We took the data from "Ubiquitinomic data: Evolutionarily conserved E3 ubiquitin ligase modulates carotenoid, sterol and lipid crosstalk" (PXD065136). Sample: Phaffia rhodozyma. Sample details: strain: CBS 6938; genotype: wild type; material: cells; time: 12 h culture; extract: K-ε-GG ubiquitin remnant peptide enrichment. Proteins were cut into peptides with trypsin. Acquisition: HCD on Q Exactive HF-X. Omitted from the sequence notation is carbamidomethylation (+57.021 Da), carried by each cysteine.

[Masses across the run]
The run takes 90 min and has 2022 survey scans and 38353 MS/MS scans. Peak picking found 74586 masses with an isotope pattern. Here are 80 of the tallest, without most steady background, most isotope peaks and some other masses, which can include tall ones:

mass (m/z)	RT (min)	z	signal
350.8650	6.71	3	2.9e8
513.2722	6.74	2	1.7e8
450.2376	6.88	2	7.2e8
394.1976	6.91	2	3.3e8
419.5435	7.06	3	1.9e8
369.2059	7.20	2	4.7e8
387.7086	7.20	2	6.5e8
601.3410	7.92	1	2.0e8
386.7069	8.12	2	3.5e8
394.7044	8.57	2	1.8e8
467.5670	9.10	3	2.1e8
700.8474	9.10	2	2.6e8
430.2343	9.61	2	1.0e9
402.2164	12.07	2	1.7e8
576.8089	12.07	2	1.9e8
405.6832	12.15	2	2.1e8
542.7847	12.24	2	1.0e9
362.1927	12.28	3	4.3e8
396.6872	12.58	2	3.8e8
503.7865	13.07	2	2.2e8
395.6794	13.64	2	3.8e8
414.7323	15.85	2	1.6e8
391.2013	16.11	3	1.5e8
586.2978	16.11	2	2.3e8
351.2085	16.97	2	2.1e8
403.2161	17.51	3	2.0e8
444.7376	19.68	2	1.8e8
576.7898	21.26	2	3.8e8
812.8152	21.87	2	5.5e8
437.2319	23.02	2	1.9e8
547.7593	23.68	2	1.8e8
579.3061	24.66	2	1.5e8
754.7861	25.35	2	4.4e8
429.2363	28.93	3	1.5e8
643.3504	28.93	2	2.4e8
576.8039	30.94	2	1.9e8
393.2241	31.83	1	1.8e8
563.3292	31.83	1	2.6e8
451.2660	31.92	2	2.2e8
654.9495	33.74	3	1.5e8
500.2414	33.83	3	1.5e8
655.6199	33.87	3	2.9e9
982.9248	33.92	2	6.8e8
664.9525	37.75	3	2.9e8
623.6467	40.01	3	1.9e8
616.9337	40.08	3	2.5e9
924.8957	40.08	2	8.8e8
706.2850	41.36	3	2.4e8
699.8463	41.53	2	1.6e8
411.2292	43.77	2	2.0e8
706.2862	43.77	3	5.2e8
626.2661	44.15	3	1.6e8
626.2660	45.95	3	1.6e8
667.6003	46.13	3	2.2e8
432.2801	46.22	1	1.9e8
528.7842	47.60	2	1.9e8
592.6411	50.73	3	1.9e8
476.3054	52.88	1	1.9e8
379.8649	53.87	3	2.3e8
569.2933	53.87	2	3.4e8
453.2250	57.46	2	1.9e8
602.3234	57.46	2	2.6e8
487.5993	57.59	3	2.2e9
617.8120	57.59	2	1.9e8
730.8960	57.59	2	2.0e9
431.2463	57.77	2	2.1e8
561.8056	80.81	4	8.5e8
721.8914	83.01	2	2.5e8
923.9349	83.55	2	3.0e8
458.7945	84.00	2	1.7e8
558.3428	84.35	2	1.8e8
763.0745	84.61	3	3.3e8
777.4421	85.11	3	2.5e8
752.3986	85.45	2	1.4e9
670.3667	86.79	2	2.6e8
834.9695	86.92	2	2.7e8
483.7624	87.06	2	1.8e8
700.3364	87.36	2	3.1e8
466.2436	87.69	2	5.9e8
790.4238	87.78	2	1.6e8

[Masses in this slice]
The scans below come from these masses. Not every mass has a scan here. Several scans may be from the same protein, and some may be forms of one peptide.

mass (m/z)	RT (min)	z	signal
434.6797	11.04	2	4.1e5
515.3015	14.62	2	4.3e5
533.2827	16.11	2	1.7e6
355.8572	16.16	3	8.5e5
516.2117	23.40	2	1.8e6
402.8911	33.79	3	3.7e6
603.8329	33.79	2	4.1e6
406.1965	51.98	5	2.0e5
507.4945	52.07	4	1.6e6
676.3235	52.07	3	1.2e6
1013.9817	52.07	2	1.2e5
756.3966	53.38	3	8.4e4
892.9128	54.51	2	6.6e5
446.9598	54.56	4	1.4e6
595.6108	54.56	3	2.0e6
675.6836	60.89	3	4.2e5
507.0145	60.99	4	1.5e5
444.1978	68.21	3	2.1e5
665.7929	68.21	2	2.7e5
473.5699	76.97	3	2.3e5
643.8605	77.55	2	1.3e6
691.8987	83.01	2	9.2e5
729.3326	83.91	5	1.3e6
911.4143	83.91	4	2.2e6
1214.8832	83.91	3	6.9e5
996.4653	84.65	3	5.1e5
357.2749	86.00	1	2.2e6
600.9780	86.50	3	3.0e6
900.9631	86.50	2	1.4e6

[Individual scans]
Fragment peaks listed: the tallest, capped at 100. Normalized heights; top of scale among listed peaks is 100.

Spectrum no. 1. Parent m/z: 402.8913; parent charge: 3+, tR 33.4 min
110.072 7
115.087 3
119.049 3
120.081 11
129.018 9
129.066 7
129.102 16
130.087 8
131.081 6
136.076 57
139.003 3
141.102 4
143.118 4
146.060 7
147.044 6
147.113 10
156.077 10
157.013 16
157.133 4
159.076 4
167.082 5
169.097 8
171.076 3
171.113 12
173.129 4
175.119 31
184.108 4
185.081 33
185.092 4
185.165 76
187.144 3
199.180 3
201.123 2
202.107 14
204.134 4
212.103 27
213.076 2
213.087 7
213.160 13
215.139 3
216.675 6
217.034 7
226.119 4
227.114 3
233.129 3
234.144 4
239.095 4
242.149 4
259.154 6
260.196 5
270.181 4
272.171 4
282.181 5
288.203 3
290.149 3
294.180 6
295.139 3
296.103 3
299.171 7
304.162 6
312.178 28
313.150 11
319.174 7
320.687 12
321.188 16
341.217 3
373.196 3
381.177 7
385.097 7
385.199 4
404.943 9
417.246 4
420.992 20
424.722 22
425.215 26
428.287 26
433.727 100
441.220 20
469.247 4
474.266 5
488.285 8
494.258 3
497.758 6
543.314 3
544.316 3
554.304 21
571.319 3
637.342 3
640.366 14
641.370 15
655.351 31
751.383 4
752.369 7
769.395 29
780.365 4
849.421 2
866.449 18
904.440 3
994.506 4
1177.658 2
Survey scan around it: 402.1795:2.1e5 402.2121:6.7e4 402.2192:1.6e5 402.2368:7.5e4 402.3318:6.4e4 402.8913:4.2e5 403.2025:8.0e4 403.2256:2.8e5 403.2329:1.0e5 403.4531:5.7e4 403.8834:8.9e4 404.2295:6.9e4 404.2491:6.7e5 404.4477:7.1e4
Peak assignments:
- y7++, 433.727
- a2, 185.165
- y1, 175.119
- y5, 655.351
- y6, 769.395
- y2, 312.178
- internal-PN, 212.103
- y7-NH3++, 425.215
- y7-H2O++, 424.722
- y4, 554.304
- y3, 441.220
- y7, 866.449
- b2, 213.160
- internal-IG, 171.113
- internal-PNT, 313.150
- internal-AP, 169.097
- y6-NH3, 752.369
- internal-GA, 129.066
- imm(H), 110.072
- y5-H2O++, 319.174
- y9++, 497.758
- y6++, 385.199
- internal-PN-CO, 184.108
- internal-AP-CO, 141.102
- y8++, 469.247
- y6-H2O, 751.383
- b3, 270.181
- internal-GAP, 226.119
- internal-IGA, 242.149
- y9, 994.506
- internal-IG-CO, 143.118
- internal-TL, 215.139
- internal-PNT-H2O, 295.139
- y5-H2O, 637.342
- b4, 341.217
- internal-TL-CO, 187.144
- y7-NH3, 849.421
Match: VIGAPNTLEHR (almost certain)

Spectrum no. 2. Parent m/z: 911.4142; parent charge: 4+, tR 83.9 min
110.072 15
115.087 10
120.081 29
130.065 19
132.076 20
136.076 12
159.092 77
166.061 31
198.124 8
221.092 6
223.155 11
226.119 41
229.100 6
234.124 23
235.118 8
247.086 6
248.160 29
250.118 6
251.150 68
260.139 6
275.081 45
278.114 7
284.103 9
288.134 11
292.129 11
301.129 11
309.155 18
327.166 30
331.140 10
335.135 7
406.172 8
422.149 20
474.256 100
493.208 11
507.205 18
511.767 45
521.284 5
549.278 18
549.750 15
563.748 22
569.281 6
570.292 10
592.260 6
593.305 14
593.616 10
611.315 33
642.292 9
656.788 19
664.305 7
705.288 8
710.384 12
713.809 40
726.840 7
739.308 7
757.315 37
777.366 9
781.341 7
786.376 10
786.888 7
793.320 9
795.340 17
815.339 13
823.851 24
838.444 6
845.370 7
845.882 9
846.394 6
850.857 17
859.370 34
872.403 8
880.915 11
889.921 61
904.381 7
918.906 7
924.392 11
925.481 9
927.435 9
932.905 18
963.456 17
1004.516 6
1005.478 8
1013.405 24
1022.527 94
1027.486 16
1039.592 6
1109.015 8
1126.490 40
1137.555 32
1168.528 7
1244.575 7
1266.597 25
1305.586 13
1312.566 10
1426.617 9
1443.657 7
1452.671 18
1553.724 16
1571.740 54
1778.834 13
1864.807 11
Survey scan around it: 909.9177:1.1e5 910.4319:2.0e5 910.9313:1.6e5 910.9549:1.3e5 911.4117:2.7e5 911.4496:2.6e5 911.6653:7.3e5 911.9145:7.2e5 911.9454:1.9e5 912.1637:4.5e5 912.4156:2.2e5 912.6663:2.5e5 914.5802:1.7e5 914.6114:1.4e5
Peak assignments:
- y4, 474.256
- y9, 1022.527
- imm(W), 159.092
- y15++, 889.921
- b2, 275.081
- y9++, 511.767
- internal-PQ, 226.119
- b9, 1126.490
- b11++, 713.809
- internal-PQTWED, 757.315
- b14++, 859.370
- y5, 611.315
- y10, 1137.555
- internal-PQT, 327.166
- y2, 248.160
- imm(F), 120.081
- y11, 1266.597
- b13++, 823.851
- b8, 1013.405
- b9++, 563.748
- b3, 422.149
- b10++, 656.788
- b8++, 507.205
- internal-PSQVH, 549.278
- y12, 1452.671
- internal-PQT-H2O, 309.155
- b15++, 932.905
- y16++, 963.456
- b12++, 795.340
- b14-NH3++, 850.857
- y13, 1553.724
- y18++, 1027.486
- imm(H), 110.072
- y5-H2O, 593.305
- y15, 1778.834
- b13-NH3++, 815.339
- imm(Y), 136.076
- y6, 710.384
- y15-H2O++, 880.915
- internal-WN, 301.129
- internal-TW, 288.134
- b15, 1864.807
- internal-YGA, 292.129
- b15-NH3++, 924.392
- b10, 1312.566
- y15+++, 593.616
- b6, 793.320
- y13++, 777.366
- b11, 1426.617
- internal-PQTWE, 642.292
- y8, 925.481
- internal-NYGA, 406.172
- internal-PH, 235.118
- y19++, 1109.015
- internal-PQ-CO, 198.124
- y12++, 726.840
- internal-NY, 278.114
- internal-NYG, 335.135
- a2, 247.086
- y10++, 569.281
- internal-NY-CO, 250.118
- y7, 838.444
- internal-GY, 221.092
- y9-H2O, 1004.516
- internal-PHHGY, 592.260
- internal-TW-CO, 260.139
Match: NCFPHHGYIWNYGAFPQTWEDPSQVHPETK (almost certain)

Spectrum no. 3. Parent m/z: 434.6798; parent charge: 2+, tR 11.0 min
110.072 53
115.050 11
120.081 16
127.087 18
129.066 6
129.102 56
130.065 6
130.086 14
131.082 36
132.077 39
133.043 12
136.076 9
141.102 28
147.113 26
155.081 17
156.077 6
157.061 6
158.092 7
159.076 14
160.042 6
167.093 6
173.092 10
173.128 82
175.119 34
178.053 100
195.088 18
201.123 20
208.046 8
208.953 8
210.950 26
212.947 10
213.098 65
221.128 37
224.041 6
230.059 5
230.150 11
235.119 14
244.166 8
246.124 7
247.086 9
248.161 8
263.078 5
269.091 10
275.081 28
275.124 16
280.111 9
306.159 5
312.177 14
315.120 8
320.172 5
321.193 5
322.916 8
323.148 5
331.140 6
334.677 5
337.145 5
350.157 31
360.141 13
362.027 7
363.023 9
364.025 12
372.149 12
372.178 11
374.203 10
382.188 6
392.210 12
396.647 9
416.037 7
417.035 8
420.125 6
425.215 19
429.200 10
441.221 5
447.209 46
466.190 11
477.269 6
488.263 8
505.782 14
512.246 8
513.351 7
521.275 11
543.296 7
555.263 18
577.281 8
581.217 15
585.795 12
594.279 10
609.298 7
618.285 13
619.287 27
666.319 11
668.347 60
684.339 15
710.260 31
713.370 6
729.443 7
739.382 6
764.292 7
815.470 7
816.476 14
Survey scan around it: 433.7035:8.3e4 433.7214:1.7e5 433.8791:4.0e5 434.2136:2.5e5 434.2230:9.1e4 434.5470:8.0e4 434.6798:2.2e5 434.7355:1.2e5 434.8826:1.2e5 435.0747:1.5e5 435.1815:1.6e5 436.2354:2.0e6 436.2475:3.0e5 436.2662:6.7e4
Peak assignments:
- y2, 213.098
- imm(H), 110.072
- y4, 447.209
- y3, 350.157
- b2, 275.081
- y2-H2O, 195.088
- imm(F), 120.081
- imm(C(cam)), 133.043
- y5, 594.279
- y4-H2O, 429.200
- a2, 247.086
Match: NCFPHHG (about even)

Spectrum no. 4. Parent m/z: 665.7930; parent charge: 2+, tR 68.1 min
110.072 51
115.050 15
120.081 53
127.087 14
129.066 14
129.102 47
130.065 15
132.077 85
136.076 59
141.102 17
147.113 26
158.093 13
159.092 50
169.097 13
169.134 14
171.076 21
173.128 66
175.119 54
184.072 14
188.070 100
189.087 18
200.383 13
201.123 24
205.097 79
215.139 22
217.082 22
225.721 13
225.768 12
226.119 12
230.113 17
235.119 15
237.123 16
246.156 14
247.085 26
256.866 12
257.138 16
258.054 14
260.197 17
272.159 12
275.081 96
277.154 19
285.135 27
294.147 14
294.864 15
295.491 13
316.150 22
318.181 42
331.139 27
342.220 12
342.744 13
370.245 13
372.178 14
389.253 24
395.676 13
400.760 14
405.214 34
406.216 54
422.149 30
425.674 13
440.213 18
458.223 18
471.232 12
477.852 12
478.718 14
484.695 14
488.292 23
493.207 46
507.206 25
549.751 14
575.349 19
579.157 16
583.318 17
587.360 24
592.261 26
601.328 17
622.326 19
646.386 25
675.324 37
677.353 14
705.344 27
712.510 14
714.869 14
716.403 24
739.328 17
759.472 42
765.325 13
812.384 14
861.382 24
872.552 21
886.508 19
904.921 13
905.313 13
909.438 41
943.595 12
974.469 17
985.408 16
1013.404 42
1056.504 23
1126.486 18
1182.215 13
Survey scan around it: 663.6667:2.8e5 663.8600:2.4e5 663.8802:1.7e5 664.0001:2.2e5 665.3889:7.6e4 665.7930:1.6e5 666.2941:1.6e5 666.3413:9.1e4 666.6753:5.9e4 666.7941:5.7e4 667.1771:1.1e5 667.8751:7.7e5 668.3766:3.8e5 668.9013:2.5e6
Relative to scan 2, this peptide measures about 2312.06 Da lighter. Shared peaks include that scan's b2, b3, b8, b8++ and b9.
Peak assignments:
- b2, 275.081
- y1, 205.097
- imm(Y), 136.076
- imm(F), 120.081
- imm(H), 110.072
- imm(W), 159.092
- b8, 1013.404
- y2, 318.181
- y7, 909.438
- y5, 675.324
- b3, 422.149
- internal-PHHGYI, 705.344
- internal-PHHGY, 592.261
- a2, 247.085
- b8++, 507.206
- y8, 1056.504
- b9, 1126.486
- a8, 985.408
- b2-NH3, 258.054
- internal-PHH, 372.178
- y6, 812.384
- b7++, 425.674
- internal-HGYI, 471.232
Match: NCFPHHGYIW (almost certain)

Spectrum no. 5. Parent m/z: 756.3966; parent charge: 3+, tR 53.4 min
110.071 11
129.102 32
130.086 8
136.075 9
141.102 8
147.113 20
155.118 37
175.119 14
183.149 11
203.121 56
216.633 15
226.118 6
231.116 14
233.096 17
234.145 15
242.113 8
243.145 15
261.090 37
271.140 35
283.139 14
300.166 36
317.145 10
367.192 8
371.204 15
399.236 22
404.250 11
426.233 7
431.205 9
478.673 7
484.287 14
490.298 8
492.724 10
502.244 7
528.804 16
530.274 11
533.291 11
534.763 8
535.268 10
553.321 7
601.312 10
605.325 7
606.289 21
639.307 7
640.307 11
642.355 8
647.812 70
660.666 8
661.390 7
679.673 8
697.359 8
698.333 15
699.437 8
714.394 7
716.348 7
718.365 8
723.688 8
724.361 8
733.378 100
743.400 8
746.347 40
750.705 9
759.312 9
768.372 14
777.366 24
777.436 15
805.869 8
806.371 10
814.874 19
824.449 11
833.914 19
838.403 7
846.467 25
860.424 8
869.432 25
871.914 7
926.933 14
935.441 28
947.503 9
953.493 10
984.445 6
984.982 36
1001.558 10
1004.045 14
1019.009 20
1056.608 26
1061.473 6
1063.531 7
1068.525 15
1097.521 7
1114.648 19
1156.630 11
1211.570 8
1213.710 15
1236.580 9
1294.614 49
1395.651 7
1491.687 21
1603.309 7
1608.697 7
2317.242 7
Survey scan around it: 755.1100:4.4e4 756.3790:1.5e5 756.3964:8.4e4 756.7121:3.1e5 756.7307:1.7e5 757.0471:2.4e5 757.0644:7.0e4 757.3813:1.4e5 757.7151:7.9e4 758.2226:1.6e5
Peak assignments:
- y5, 733.378
- b2, 261.090
- y1-H2O, 129.102
- y8, 1056.608
- y6, 846.467
- b10++, 606.289
- y1, 147.113
- a2, 233.096
- y8++, 528.804
- y16++, 1004.045
- imm(H), 110.071
- b8++, 492.724
- y15++, 947.503
- y5++, 367.192
- y1-NH3, 130.086
- y3, 490.298
- b10, 1211.570
- y4, 605.325
- b9, 1097.521
- y5-NH3, 716.348
- b8, 984.445
Match: MEISKEEHLNPILQDTK[GG]K (almost certain)

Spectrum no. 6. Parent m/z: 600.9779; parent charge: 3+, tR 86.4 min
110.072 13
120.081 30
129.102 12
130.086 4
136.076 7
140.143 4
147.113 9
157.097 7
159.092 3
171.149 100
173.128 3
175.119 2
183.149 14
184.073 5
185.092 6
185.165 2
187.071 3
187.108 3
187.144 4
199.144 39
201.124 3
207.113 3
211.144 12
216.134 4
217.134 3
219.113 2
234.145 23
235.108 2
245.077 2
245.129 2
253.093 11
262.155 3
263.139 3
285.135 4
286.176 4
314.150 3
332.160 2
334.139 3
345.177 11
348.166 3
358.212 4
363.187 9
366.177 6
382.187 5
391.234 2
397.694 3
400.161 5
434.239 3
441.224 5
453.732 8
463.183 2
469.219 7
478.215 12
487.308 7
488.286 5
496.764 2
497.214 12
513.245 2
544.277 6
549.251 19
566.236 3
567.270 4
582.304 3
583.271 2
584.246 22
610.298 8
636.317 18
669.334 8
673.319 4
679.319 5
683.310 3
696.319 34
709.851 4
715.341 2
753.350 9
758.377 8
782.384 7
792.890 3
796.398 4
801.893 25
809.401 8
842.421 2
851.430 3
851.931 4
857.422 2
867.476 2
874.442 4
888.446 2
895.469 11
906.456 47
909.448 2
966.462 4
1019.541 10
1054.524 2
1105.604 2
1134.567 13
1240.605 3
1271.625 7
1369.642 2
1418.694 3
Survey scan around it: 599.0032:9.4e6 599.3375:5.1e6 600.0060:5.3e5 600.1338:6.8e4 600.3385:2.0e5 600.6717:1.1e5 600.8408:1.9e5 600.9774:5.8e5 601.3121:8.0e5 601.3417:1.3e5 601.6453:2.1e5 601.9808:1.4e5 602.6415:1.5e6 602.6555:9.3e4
Peak assignments:
- a2, 171.149
- y8, 906.456
- b2, 199.144
- y6, 696.319
- imm(F), 120.081
- y14++, 801.893
- y2, 234.145
- y5, 549.251
- y11++, 636.317
- internal-IP-CO, 183.149
- y10, 1134.567
- imm(H), 110.072
- internal-IP, 211.144
- y4, 478.215
- internal-PFHD, 497.214
- y1-H2O, 129.102
- internal-HD, 253.093
- b8, 895.469
- y3-H2O, 345.177
- y9, 1019.541
- y3, 363.187
- y1, 147.113
- y13++, 758.377
- y8++, 453.732
- internal-PFHDI, 610.298
- y7, 809.401
- b7, 782.384
- internal-SP-CO, 157.097
- internal-SPFH, 469.219
- y11, 1271.625
- internal-SP, 185.092
- internal-HDI, 366.177
- internal-PLFAD, 544.277
- internal-FHD, 400.161
- internal-PFH, 382.187
- y2-H2O, 216.134
- y1-NH3, 130.086
- internal-FH, 285.135
- internal-PLFADE, 673.319
- y15++ 13C, 851.931
- internal-PLF, 358.212
- y12++, 709.851
- b3, 286.176
- y12, 1418.694
- internal-SPF-H2O, 314.150
- internal-PF-CO, 217.134
- internal-FAD, 334.139
- internal-VS, 187.108
- y14-H2O++, 792.890
- y15++, 851.430
- internal-AD, 187.071
- internal-FHDI, 513.245
- y8-H2O, 888.446
- b10, 1105.604
- y15-H2O++, 842.421
- internal-DE, 245.077
- internal-FA, 219.113
- internal-SPF, 332.160
- internal-FADE, 463.183
- a8, 867.476
- b9++, 496.764
- internal-PF, 245.129
Match: VVSPFHDIPLFADESK (almost certain)

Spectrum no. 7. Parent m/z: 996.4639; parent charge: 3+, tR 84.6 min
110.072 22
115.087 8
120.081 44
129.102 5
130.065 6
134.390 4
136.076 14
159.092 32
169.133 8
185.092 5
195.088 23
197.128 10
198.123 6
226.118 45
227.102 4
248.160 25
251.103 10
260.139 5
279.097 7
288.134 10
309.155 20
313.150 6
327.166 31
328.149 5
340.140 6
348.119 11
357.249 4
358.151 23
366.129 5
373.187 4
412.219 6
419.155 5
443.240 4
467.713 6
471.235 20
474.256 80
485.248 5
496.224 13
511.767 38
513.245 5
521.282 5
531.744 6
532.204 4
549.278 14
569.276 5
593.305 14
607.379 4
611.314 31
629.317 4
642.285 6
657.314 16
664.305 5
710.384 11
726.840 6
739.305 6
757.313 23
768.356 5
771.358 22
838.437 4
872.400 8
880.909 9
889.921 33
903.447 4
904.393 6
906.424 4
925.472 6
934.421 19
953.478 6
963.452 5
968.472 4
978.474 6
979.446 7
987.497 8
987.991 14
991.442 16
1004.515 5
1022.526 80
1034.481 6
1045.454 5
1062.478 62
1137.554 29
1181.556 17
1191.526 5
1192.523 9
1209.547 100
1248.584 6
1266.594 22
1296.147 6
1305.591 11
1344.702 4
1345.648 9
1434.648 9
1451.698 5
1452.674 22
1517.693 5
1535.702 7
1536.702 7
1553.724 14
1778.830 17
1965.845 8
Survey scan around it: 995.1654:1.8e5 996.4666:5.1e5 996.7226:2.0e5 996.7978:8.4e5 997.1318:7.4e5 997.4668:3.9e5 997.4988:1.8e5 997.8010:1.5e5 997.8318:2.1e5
Against scan 2, this peptide measures about 655.26 Da lighter. Shared peaks include scan 2's y10++, y11, y12, y12++, y13, y15, y15++ and y16++. Shifted by that mass, divided by the ion's charge: scan 2's b8 to 358.151 (b3 here), b9 to 471.235 (b4 here), b10 to 657.314 (b5 here), b11 to 771.358 (b6 here), b12++ to 467.713 (b7++ here).
Peak assignments:
- b10, 1209.547
- y4, 474.256
- y9, 1022.526
- b9, 1062.478
- internal-PQ, 226.118
- imm(F), 120.081
- y9++, 511.767
- y15++, 889.921
- imm(W), 159.092
- internal-PQT, 327.166
- y5, 611.314
- y10, 1137.554
- y2, 248.160
- internal-PQTWED, 757.313
- b2, 195.088
- b3, 358.151
- y12, 1452.674
- b6, 771.358
- imm(H), 110.072
- y11, 1266.594
- b4, 471.235
- internal-PQT-H2O, 309.155
- b7, 934.421
- y15, 1778.830
- a10, 1181.556
- b8, 991.442
- b5, 657.314
- y5-H2O, 593.305
- internal-PSQVH, 549.278
- imm(Y), 136.076
- y13, 1553.724
- b8++, 496.224
- y6, 710.384
- internal-TW, 288.134
- y15-H2O++, 880.909
- b10-NH3, 1192.523
- b12, 1434.648
- b16, 1965.845
- y13-NH3, 1536.702
- b13, 1535.702
- b3-H2O, 340.140
- internal-PSQ, 313.150
- internal-PQTWE, 642.285
- b9++, 531.744
- a9, 1034.481
- y11-H2O, 1248.584
- b7++, 467.713
- y8, 925.472
- internal-PSQV, 412.219
- y12++, 726.840
- internal-PQ-CO, 198.123
- y1-H2O, 129.102
- b9-NH3, 1045.454
- b10-H2O, 1191.526
- b13++, 768.356
- internal-PQTW, 513.245
- y10++, 569.276
- b13-H2O, 1517.693
- y9-H2O, 1004.515
- internal-PET, 328.149
- internal-TW-CO, 260.139
- y16++, 963.452
- internal-PS, 185.092
- a4, 443.240
- internal-PE, 227.102
- internal-TWED, 532.204
- a5, 629.317
- internal-FPQ, 373.187
- y7, 838.437
- a7, 906.424
Match: HGYIWNYGAFPQTWEDPSQVHPETK (almost certain)

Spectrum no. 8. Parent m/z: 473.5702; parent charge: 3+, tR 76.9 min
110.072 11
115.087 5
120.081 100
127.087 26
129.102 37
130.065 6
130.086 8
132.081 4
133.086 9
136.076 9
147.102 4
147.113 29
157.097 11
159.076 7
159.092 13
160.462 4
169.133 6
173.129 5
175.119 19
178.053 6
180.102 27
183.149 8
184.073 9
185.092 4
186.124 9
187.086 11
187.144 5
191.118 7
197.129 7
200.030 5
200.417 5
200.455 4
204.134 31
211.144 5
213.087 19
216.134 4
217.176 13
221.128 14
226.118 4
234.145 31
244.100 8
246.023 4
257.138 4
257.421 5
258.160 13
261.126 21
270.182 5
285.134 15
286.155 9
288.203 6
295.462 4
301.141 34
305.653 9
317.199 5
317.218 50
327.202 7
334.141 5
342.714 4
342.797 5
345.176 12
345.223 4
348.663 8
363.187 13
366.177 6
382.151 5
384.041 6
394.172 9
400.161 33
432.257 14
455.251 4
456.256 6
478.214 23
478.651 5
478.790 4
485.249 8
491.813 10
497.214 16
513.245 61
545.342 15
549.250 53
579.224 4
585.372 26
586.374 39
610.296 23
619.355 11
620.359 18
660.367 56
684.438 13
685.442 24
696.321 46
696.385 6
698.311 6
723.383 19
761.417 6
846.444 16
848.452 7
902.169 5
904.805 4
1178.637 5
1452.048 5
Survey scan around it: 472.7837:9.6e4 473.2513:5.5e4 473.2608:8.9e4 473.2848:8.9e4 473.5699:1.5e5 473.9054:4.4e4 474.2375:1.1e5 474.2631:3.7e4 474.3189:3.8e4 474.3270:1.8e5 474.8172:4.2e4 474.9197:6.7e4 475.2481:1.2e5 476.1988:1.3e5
Relative to scan 6, this peptide measures about 382.22 Da lighter. The peaks in common include scan 6's y1, y2, y3, y4, y5 and y6. Moved by the same mass, divided by the ion's charge: that scan's b7 to 400.161 (b3 here), b8 to 513.245 (b4 here), b9++ to 305.653 (b5++ here), b10 to 723.383 (b6 here).
Peak assignments:
- imm(F), 120.081
- b4, 513.245
- y5, 549.250
- y6, 696.321
- y1-H2O, 129.102
- b3, 400.161
- y2, 234.145
- y1, 147.113
- b5, 610.296
- y4, 478.214
- b6, 723.383
- b2, 285.134
- y3, 363.187
- y3-H2O, 345.176
- imm(H), 110.072
- b5++, 305.653
- a4, 485.249
- y6++, 348.663
- y1-NH3, 130.086
- internal-HDI, 366.177
- internal-FAD, 334.141
- b3-H2O, 382.151
- y2-H2O, 216.134
- a2, 257.138
Match: FHDIPLFADESK (almost certain)

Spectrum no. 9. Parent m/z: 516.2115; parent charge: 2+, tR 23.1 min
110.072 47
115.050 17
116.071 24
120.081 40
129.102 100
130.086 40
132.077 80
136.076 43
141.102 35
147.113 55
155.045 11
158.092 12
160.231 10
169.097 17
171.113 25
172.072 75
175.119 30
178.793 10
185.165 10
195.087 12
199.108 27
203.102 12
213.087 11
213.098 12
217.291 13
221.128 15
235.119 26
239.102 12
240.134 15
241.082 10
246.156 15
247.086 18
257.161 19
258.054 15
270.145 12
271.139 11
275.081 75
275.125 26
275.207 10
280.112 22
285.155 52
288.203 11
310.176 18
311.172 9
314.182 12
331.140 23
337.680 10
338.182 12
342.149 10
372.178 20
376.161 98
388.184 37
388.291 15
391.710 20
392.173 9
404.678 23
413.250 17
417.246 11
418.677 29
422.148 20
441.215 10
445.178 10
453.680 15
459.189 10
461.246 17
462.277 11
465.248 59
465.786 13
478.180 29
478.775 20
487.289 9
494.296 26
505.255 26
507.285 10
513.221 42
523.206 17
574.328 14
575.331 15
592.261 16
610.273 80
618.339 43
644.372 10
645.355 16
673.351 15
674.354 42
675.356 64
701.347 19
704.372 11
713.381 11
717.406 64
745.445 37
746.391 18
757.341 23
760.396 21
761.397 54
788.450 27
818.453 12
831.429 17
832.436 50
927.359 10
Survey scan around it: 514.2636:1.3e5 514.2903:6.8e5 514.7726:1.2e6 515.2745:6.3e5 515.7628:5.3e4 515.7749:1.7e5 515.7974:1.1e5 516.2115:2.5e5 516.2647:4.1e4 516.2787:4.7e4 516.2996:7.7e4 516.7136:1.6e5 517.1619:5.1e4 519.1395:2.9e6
Compared with scan 4, this peptide measures about 299.16 Da lighter. Recurring here: scan 4's b2 and b3. Shifted by that mass: scan 4's y5 to 376.161 (y3 here), y6 to 513.221 (y4 here), y7 to 610.273 (y5 here), y8 to 757.341 (y6 here).
Peak assignments:
- y3, 376.161
- y5, 610.273
- b2, 275.081
- imm(H), 110.072
- imm(Y), 136.076
- y4, 513.221
- imm(F), 120.081
- y6, 757.341
- internal-PHH, 372.178
- b3, 422.148
- a2, 247.086
- b2-NH3, 258.054
- y2, 239.102
- y7++, 459.189
Match: NCFPHHGY (almost certain)

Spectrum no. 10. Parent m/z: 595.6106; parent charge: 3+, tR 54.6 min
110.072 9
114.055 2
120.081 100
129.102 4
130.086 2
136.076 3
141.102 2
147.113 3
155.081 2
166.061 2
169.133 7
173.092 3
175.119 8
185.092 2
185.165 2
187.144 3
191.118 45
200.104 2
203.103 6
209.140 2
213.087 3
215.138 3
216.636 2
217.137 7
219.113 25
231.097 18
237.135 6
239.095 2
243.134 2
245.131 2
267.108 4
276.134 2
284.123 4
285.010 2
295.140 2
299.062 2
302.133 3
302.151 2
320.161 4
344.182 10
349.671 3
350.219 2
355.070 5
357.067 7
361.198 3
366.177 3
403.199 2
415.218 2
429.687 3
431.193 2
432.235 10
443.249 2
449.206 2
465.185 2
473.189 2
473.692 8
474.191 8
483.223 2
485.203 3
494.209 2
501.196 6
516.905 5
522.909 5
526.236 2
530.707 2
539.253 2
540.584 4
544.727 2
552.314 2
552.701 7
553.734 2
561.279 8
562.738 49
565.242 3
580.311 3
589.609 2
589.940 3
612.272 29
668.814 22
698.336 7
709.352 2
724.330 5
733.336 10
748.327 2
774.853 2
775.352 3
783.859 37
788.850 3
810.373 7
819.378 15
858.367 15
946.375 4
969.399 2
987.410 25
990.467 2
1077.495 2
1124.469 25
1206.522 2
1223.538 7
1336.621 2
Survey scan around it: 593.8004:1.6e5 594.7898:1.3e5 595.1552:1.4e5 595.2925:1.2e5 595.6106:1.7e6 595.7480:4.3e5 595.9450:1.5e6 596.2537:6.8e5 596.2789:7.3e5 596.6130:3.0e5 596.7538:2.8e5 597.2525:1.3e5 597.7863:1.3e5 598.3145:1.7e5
Peak assignments:
- imm(F), 120.081
- y8++, 562.738
- a2, 191.118
- y12++, 783.859
- y9++, 612.272
- b2, 219.113
- y8, 1124.469
- y7, 987.410
- y10++, 668.814
- internal-TE, 231.097
- y6, 858.367
- y13++, 819.378
- y11++, 733.336
- y3, 432.235
- internal-TEI, 344.182
- imm(H), 110.072
- y1, 175.119
- y4, 561.279
- y9, 1223.538
- y13-H2O++, 810.373
- y5, 698.336
- internal-TE-CO, 203.103
- internal-VH, 237.135
- y11-H2O++, 724.330
- y12+++, 522.909
- internal-HE, 267.108
- b3, 320.161
- internal-ATE-H2O, 284.123
- y2, 361.198
- parent-NH3+++, 589.940
- internal-ATE, 302.133
- y7-H2O++, 485.203
- y5++, 349.671
- internal-TE-H2O, 213.087
- y12-NH3++, 775.352
- internal-AT, 173.092
- internal-VHE, 366.177
- y6++, 429.687
- internal-EI-CO, 215.138
- b3-H2O, 302.151
- internal-AT-H2O, 155.081
- y7++, 494.209
- internal-ATEI, 415.218
- internal-IVH, 350.219
- b4, 449.206
- y12-H2O++, 774.853
- internal-TEIV, 443.249
- b4-H2O, 431.193
- internal-VH-CO, 209.140
- y7-H2O, 969.399
- internal-EI, 243.134
- parent-H2O+++, 589.609
- y8-H2O++, 553.734
- y10, 1336.621
Match: FATEIVHECHEAWR (almost certain)

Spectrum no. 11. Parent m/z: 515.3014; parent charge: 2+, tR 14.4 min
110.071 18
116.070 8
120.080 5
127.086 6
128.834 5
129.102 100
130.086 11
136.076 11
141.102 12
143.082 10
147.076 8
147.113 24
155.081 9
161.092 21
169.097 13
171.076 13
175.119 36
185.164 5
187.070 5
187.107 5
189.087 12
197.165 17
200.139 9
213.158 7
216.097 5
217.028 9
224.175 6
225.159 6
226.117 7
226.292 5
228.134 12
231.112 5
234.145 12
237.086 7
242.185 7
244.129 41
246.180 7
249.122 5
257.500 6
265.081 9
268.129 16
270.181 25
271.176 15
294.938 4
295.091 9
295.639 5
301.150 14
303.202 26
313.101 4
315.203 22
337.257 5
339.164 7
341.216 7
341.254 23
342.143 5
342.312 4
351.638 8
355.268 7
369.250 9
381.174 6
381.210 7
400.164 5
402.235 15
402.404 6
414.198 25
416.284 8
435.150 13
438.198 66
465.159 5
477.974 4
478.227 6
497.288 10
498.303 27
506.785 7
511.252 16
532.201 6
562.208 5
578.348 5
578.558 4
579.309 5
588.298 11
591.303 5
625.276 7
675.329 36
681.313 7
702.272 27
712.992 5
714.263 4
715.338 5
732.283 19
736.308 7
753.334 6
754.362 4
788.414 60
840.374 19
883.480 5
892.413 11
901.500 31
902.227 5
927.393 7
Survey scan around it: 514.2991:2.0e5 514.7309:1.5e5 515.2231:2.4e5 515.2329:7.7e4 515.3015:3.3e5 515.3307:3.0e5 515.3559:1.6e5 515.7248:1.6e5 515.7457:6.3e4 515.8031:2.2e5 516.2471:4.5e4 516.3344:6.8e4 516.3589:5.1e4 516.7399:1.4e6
Peak assignments:
- y1-H2O, 129.102
- y8, 788.414
- y7, 675.329
- y9, 901.500
- y1, 147.113
- y3, 315.203
- y4, 402.235
- y1-NH3, 130.086
- y6, 588.298
- y2-H2O, 200.139
- b2, 242.185
- parent-NH3++, 506.785
- b3, 355.268
- b2-NH3, 225.159
- b2-H2O, 224.175
- b9, 883.480
- b3-H2O, 337.257
Match: KLISGESPAK (almost certain)

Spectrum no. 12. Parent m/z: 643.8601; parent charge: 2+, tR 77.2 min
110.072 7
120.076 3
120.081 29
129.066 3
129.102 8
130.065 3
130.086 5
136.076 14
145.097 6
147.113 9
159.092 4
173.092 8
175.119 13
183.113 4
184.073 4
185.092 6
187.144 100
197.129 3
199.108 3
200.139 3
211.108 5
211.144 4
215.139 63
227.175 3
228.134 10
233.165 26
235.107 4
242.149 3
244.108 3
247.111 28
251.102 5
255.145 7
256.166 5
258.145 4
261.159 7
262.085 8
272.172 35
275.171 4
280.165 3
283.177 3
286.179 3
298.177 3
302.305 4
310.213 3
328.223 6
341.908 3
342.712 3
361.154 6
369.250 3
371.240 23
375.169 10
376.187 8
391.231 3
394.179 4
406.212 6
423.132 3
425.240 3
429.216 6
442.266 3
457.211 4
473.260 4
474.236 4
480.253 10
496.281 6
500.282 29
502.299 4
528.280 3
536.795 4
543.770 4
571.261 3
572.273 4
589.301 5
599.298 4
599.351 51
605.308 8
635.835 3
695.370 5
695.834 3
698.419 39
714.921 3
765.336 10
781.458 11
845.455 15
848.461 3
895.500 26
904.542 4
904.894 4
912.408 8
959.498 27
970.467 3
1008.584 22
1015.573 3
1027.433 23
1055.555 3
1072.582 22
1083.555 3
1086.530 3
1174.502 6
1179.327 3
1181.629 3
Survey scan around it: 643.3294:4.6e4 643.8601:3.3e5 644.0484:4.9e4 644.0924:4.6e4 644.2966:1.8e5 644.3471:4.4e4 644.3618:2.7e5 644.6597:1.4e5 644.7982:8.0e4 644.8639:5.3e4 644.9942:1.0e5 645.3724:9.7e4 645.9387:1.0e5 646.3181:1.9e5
Peak assignments:
- a2, 187.144
- b2, 215.139
- y5, 599.351
- y6, 698.419
- y2, 272.172
- y4, 500.282
- internal-M[Oxidation]V, 247.111
- y8, 959.498
- y8-CH4SO, 895.500
- y3, 371.240
- y9, 1072.582
- y9-CH4SO, 1008.584
- y7, 845.455
- y1, 175.119
- y7-CH4SO, 781.458
- internal-LN, 228.134
- internal-LNM[Oxidation], 375.169
- y8++, 480.253
- internal-NM[Oxidation], 262.085
- y2-NH3, 255.145
- b3, 328.223
- internal-NM[Oxidation]V, 361.154
- b5, 589.301
- b5-NH3, 572.273
- internal-LNM[Oxidation]V, 474.236
- y9++, 536.795
- y9-NH3++, 528.280
- y9-NH3, 1055.555
- internal-LN-CO, 200.139
- b4, 442.266
- internal-IL, 227.175
- b4-NH3, 425.240
- b3-H2O, 310.213
- b2-H2O, 197.129
Match: TILNM[Oxidation]VVEVPR (almost certain)
Probably co-isolated: LFDFCAQCVK/2 at m/z 644.30, with y1 147.113, b2 261.159, b3 376.187, y3 406.212, y5 605.308, y6 765.336, y7 912.408, y8 1027.433, y9 1174.502

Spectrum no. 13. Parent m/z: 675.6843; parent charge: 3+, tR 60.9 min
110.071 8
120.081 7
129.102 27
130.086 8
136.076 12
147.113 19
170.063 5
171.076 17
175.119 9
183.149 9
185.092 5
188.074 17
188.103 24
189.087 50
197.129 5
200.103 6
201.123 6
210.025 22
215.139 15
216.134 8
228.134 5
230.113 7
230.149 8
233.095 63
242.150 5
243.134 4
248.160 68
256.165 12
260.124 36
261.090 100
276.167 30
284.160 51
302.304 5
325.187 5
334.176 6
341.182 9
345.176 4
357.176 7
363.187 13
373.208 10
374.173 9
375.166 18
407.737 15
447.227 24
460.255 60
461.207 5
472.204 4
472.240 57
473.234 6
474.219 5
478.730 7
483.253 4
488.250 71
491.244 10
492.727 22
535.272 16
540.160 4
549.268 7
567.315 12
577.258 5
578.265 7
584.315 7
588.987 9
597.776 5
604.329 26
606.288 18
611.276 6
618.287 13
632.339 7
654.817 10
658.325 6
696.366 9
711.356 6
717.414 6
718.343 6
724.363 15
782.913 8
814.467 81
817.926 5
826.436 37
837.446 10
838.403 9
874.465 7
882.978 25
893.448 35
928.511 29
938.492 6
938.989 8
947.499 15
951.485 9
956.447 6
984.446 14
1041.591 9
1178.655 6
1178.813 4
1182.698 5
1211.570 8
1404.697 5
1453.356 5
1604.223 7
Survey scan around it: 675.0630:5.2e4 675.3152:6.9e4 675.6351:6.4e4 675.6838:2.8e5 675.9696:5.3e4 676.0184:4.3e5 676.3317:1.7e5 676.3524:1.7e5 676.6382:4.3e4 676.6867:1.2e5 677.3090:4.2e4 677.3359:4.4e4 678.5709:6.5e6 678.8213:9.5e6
Relative to scan 5, this peptide measures about 242.14 Da lighter. Recurring here: that scan's b2, b8, b8++, b10, b10++ and y1. Shifted by that mass: that scan's y3 to 248.160 (y2 here), y4 to 363.187 (y3 here), y5 to 491.244 (y4 here), y6 to 604.329 (y5 here), y8 to 814.467 (y7 here).
Peak assignments:
- b2, 261.090
- y7, 814.467
- y2, 248.160
- a2, 233.095
- y14++, 826.436
- y8, 928.511
- y1-H2O, 129.102
- y5, 604.329
- y15++, 882.978
- b8++, 492.727
- y1, 147.113
- b10++, 606.288
- y16++, 947.499
- internal-EI-CO, 215.139
- y7++, 407.737
- b8, 984.446
- y3, 363.187
- internal-PILQD, 567.315
- b11++, 654.817
- y4, 491.244
- b3, 374.173
- y9, 1041.591
- y15+++, 588.987
- b10, 1211.570
- imm(H), 110.071
- y2-H2O, 230.149
- y13++, 782.913
- internal-SK, 216.134
- y1-NH3, 130.086
- y16-NH3++, 938.989
- b9++, 549.268
- y15-NH3++, 874.465
- internal-LQD, 357.176
- internal-IS, 201.123
- y16-H2O++, 938.492
- y10, 1178.655
- b12++, 711.356
- y6, 717.414
- a8, 956.447
- y4-H2O, 473.234
- b6, 718.343
- b10-NH3++, 597.776
- internal-LNP, 325.187
- y14-NH3++, 817.926
- y4-NH3, 474.219
- b4, 461.207
- internal-LQ, 242.150
- internal-LN, 228.134
- internal-EI, 243.134
- y3-H2O, 345.176
Match: MEISKEEHLNPILQDTK (almost certain)

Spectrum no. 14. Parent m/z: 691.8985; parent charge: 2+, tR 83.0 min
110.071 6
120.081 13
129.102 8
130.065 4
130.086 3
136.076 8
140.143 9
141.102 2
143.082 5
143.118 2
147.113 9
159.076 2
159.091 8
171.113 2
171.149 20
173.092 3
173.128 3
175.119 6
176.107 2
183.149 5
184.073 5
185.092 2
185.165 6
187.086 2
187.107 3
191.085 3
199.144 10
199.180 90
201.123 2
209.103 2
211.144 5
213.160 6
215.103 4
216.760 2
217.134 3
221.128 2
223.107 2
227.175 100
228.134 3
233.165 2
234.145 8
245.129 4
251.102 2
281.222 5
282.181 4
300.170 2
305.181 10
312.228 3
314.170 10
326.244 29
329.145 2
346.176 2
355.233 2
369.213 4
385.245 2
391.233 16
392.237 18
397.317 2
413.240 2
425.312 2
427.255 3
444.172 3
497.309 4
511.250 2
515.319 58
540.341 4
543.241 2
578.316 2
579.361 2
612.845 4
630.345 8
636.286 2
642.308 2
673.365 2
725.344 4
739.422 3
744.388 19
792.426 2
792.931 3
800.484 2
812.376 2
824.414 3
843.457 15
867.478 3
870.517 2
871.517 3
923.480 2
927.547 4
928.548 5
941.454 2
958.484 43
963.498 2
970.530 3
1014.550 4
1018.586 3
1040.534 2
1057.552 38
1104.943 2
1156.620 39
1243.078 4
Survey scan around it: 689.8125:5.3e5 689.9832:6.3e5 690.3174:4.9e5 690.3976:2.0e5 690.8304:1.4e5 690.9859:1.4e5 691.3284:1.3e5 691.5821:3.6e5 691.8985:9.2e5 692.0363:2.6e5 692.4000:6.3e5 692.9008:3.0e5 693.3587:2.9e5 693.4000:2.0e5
Peak assignments:
- b2, 227.175
- a2, 199.180
- y5, 515.319
- y9, 958.484
- y11, 1156.620
- y10, 1057.552
- b3, 326.244
- internal-VV-CO, 171.149
- y7, 744.388
- y8, 843.457
- internal-VV, 199.144
- internal-VVD, 314.170
- y3, 305.181
- y1, 147.113
- y2, 234.145
- y6, 630.345
- y1-H2O, 129.102
- internal-IV, 213.160
- internal-IV-CO, 185.165
- internal-PL-CO, 183.149
- internal-PL, 211.144
- internal-PLA, 282.181
- y5-H2O, 497.309
- internal-VD, 215.103
- b5, 540.341
- internal-PLAS, 369.213
- internal-VD-CO, 187.107
- y1-NH3, 130.086
- internal-IVVD, 427.255
- internal-DVND, 444.172
- internal-IVV, 312.228
- a4, 397.317
- y9-NH3, 941.454
- b4, 425.312
- y10-NH3, 1040.534
- internal-VVDV, 413.240
- internal-AS, 159.076
- internal-DVN, 329.145
Match: IIVVDVNDPLASK (almost certain)

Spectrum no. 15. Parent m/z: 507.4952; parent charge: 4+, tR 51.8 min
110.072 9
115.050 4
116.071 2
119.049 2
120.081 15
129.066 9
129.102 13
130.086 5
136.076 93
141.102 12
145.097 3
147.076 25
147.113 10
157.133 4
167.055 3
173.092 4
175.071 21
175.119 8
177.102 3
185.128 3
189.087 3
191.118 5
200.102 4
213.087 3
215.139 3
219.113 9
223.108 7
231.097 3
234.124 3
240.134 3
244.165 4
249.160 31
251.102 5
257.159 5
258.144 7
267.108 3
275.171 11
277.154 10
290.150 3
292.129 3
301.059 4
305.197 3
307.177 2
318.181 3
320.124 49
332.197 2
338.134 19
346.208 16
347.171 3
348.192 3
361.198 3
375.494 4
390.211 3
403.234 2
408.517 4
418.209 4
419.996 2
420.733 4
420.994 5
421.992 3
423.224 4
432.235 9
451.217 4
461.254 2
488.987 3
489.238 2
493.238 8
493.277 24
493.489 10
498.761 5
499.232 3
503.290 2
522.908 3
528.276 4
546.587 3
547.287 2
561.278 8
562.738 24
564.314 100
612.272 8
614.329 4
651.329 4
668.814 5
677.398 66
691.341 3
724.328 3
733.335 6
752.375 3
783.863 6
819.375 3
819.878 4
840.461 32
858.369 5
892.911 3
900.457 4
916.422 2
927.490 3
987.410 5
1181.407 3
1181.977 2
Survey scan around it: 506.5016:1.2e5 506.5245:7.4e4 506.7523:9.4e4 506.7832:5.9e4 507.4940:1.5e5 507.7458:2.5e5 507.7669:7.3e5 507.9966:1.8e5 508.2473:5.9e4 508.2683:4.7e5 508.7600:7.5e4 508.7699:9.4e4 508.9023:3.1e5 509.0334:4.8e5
Against scan 10, this peptide measures about 242.14 Da heavier. Shared peaks include that scan's y7, y8++, y9++, y10++, y11++, y12++, y12+++ and y13++. Shifted by that mass: that scan's b2 to 461.254 (b3 here), b4 to 691.341 (b5 here).
Peak assignments:
- y8++, 562.738
- imm(F), 120.081
- imm(H), 110.072
- y3, 432.235
- y9++, 612.272
- y1, 175.119
- y4, 561.278
- y11++, 733.335
- y12++, 783.863
- y6, 858.369
- y7, 987.410
- y10++, 668.814
- y9+++, 408.517
- y13++ 13C, 819.878
- y8+++, 375.494
- b5, 691.341
- y12+++, 522.908
- y2, 361.198
- y13++, 819.375
- y11-H2O++, 724.328
- y14++, 892.911
- b2, 390.211
- y13+++, 546.587
- b3, 461.254
Match: K[GG]FATEIVHECHEAWR (almost certain)
Probably co-isolated: SSYIAFAQK/2 at m/z 507.77, with y1 147.113, b2 175.071, y2 275.171, b3 338.134, y3 346.208, b4 451.217, y4 493.277, y5 564.314, y6 677.398, y7 840.461, y8 927.490

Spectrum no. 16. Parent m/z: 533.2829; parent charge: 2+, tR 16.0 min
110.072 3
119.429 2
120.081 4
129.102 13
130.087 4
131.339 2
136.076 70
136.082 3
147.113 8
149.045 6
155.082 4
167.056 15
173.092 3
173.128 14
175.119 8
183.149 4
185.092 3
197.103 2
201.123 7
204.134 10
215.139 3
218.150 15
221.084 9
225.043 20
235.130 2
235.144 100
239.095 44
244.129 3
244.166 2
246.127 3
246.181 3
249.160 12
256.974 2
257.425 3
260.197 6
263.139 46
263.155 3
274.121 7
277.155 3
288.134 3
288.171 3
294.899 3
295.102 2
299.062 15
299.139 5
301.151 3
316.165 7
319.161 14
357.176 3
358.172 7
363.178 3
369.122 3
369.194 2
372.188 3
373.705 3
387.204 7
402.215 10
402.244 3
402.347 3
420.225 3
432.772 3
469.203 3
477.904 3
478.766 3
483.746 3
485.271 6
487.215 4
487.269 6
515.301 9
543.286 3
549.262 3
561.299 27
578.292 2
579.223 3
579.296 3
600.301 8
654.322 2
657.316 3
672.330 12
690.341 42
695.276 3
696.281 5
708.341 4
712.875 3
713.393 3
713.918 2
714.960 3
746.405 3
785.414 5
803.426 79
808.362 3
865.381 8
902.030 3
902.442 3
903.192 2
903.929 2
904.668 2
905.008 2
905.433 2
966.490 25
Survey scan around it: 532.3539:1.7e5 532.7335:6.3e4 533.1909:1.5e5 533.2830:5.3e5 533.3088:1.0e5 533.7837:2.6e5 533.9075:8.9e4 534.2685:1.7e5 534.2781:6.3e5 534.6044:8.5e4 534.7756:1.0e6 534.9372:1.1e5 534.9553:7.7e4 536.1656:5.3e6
Peak assignments:
- a2, 235.144
- y6, 803.426
- imm(Y), 136.076
- b2, 263.139
- y5, 690.341
- y4, 561.299
- y7, 966.490
- y3, 319.161
- y1-H2O, 129.102
- y5-H2O, 672.330
- internal-YI-CO, 249.160
- y6++, 402.215
- y2, 204.134
- y1, 147.113
- internal-IEK[GG]D, 600.301
- internal-K[GG]D, 358.172
- internal-IEK[GG], 485.271
- y6-H2O, 785.414
- internal-EK[GG]D, 487.215
- y1-NH3, 130.087
- internal-EK[GG], 372.188
- y7++, 483.746
- internal-YI, 277.155
- y4-H2O, 543.286
- y3-H2O, 301.151
- internal-EK[GG]D-H2O, 469.203
Match: VYIEK[GG]DGK (almost certain)

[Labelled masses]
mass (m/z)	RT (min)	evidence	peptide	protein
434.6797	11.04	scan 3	NCFPHHG (only a guess)	Inorganic pyrophosphatase (A0A0F7SJ82), if the peptide is right
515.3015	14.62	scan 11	KLISGESPAK	Inorganic pyrophosphatase (A0A0F7SJ82)
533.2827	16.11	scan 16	VYIEK[GG]DGK	Inorganic pyrophosphatase (A0A0F7SJ82)
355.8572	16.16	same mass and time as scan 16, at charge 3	VYIEK[GG]DGK	Inorganic pyrophosphatase (A0A0F7SJ82)
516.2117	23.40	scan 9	NCFPHHGY	Inorganic pyrophosphatase (A0A0F7SJ82)
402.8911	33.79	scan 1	VIGAPNTLEHR	Inorganic pyrophosphatase (A0A0F7SJ82)
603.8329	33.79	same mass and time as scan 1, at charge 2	VIGAPNTLEHR	Inorganic pyrophosphatase (A0A0F7SJ82)
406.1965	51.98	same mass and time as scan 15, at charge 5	K[GG]FATEIVHECHEAWR	Inorganic pyrophosphatase (A0A0F7SJ82)
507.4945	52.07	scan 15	K[GG]FATEIVHECHEAWR	Inorganic pyrophosphatase (A0A0F7SJ82)
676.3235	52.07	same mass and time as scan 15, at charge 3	K[GG]FATEIVHECHEAWR	Inorganic pyrophosphatase (A0A0F7SJ82)
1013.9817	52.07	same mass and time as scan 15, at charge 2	K[GG]FATEIVHECHEAWR	Inorganic pyrophosphatase (A0A0F7SJ82)
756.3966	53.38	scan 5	MEISKEEHLNPILQDTK[GG]K	Inorganic pyrophosphatase (A0A0F7SJ82)
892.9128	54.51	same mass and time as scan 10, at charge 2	FATEIVHECHEAWR	Inorganic pyrophosphatase (A0A0F7SJ82)
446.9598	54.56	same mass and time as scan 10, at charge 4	FATEIVHECHEAWR	Inorganic pyrophosphatase (A0A0F7SJ82)
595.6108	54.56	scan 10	FATEIVHECHEAWR	Inorganic pyrophosphatase (A0A0F7SJ82)
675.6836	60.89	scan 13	MEISKEEHLNPILQDTK	Inorganic pyrophosphatase (A0A0F7SJ82)
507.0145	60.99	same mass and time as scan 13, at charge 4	MEISKEEHLNPILQDTK	Inorganic pyrophosphatase (A0A0F7SJ82)
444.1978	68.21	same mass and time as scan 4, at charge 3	NCFPHHGYIW	Inorganic pyrophosphatase (A0A0F7SJ82)
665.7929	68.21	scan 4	NCFPHHGYIW	Inorganic pyrophosphatase (A0A0F7SJ82)
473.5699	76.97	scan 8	FHDIPLFADESK	Inorganic pyrophosphatase (A0A0F7SJ82)
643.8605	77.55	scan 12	TILNM[Oxidation]VVEVPR	Inorganic pyrophosphatase (A0A0F7SJ82)
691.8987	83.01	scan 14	IIVVDVNDPLASK	Inorganic pyrophosphatase (A0A0F7SJ82)
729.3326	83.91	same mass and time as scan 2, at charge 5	NCFPHHGYIWNYGAFPQTWEDPSQVHPETK	Inorganic pyrophosphatase (A0A0F7SJ82)
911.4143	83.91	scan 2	NCFPHHGYIWNYGAFPQTWEDPSQVHPETK	Inorganic pyrophosphatase (A0A0F7SJ82)
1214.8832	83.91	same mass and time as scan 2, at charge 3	NCFPHHGYIWNYGAFPQTWEDPSQVHPETK	Inorganic pyrophosphatase (A0A0F7SJ82)
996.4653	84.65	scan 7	HGYIWNYGAFPQTWEDPSQVHPETK	Inorganic pyrophosphatase (A0A0F7SJ82)
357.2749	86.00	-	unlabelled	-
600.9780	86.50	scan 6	VVSPFHDIPLFADESK	Inorganic pyrophosphatase (A0A0F7SJ82)
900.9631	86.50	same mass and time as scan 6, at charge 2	VVSPFHDIPLFADESK	Inorganic pyrophosphatase (A0A0F7SJ82)

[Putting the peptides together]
- Scans 1, 2, 4, 5, 6, 7, 8, 9, 10, 11, 12, 13, 14, 15 and 16: 15 peptides of Inorganic pyrophosphatase (A0A0F7SJ82, Phaffia rhodozyma). These scans cover residues 7-52, 58-75, 83-112, 156-168 and 214-238 of its 287 residues. Scan 3 may belong here too.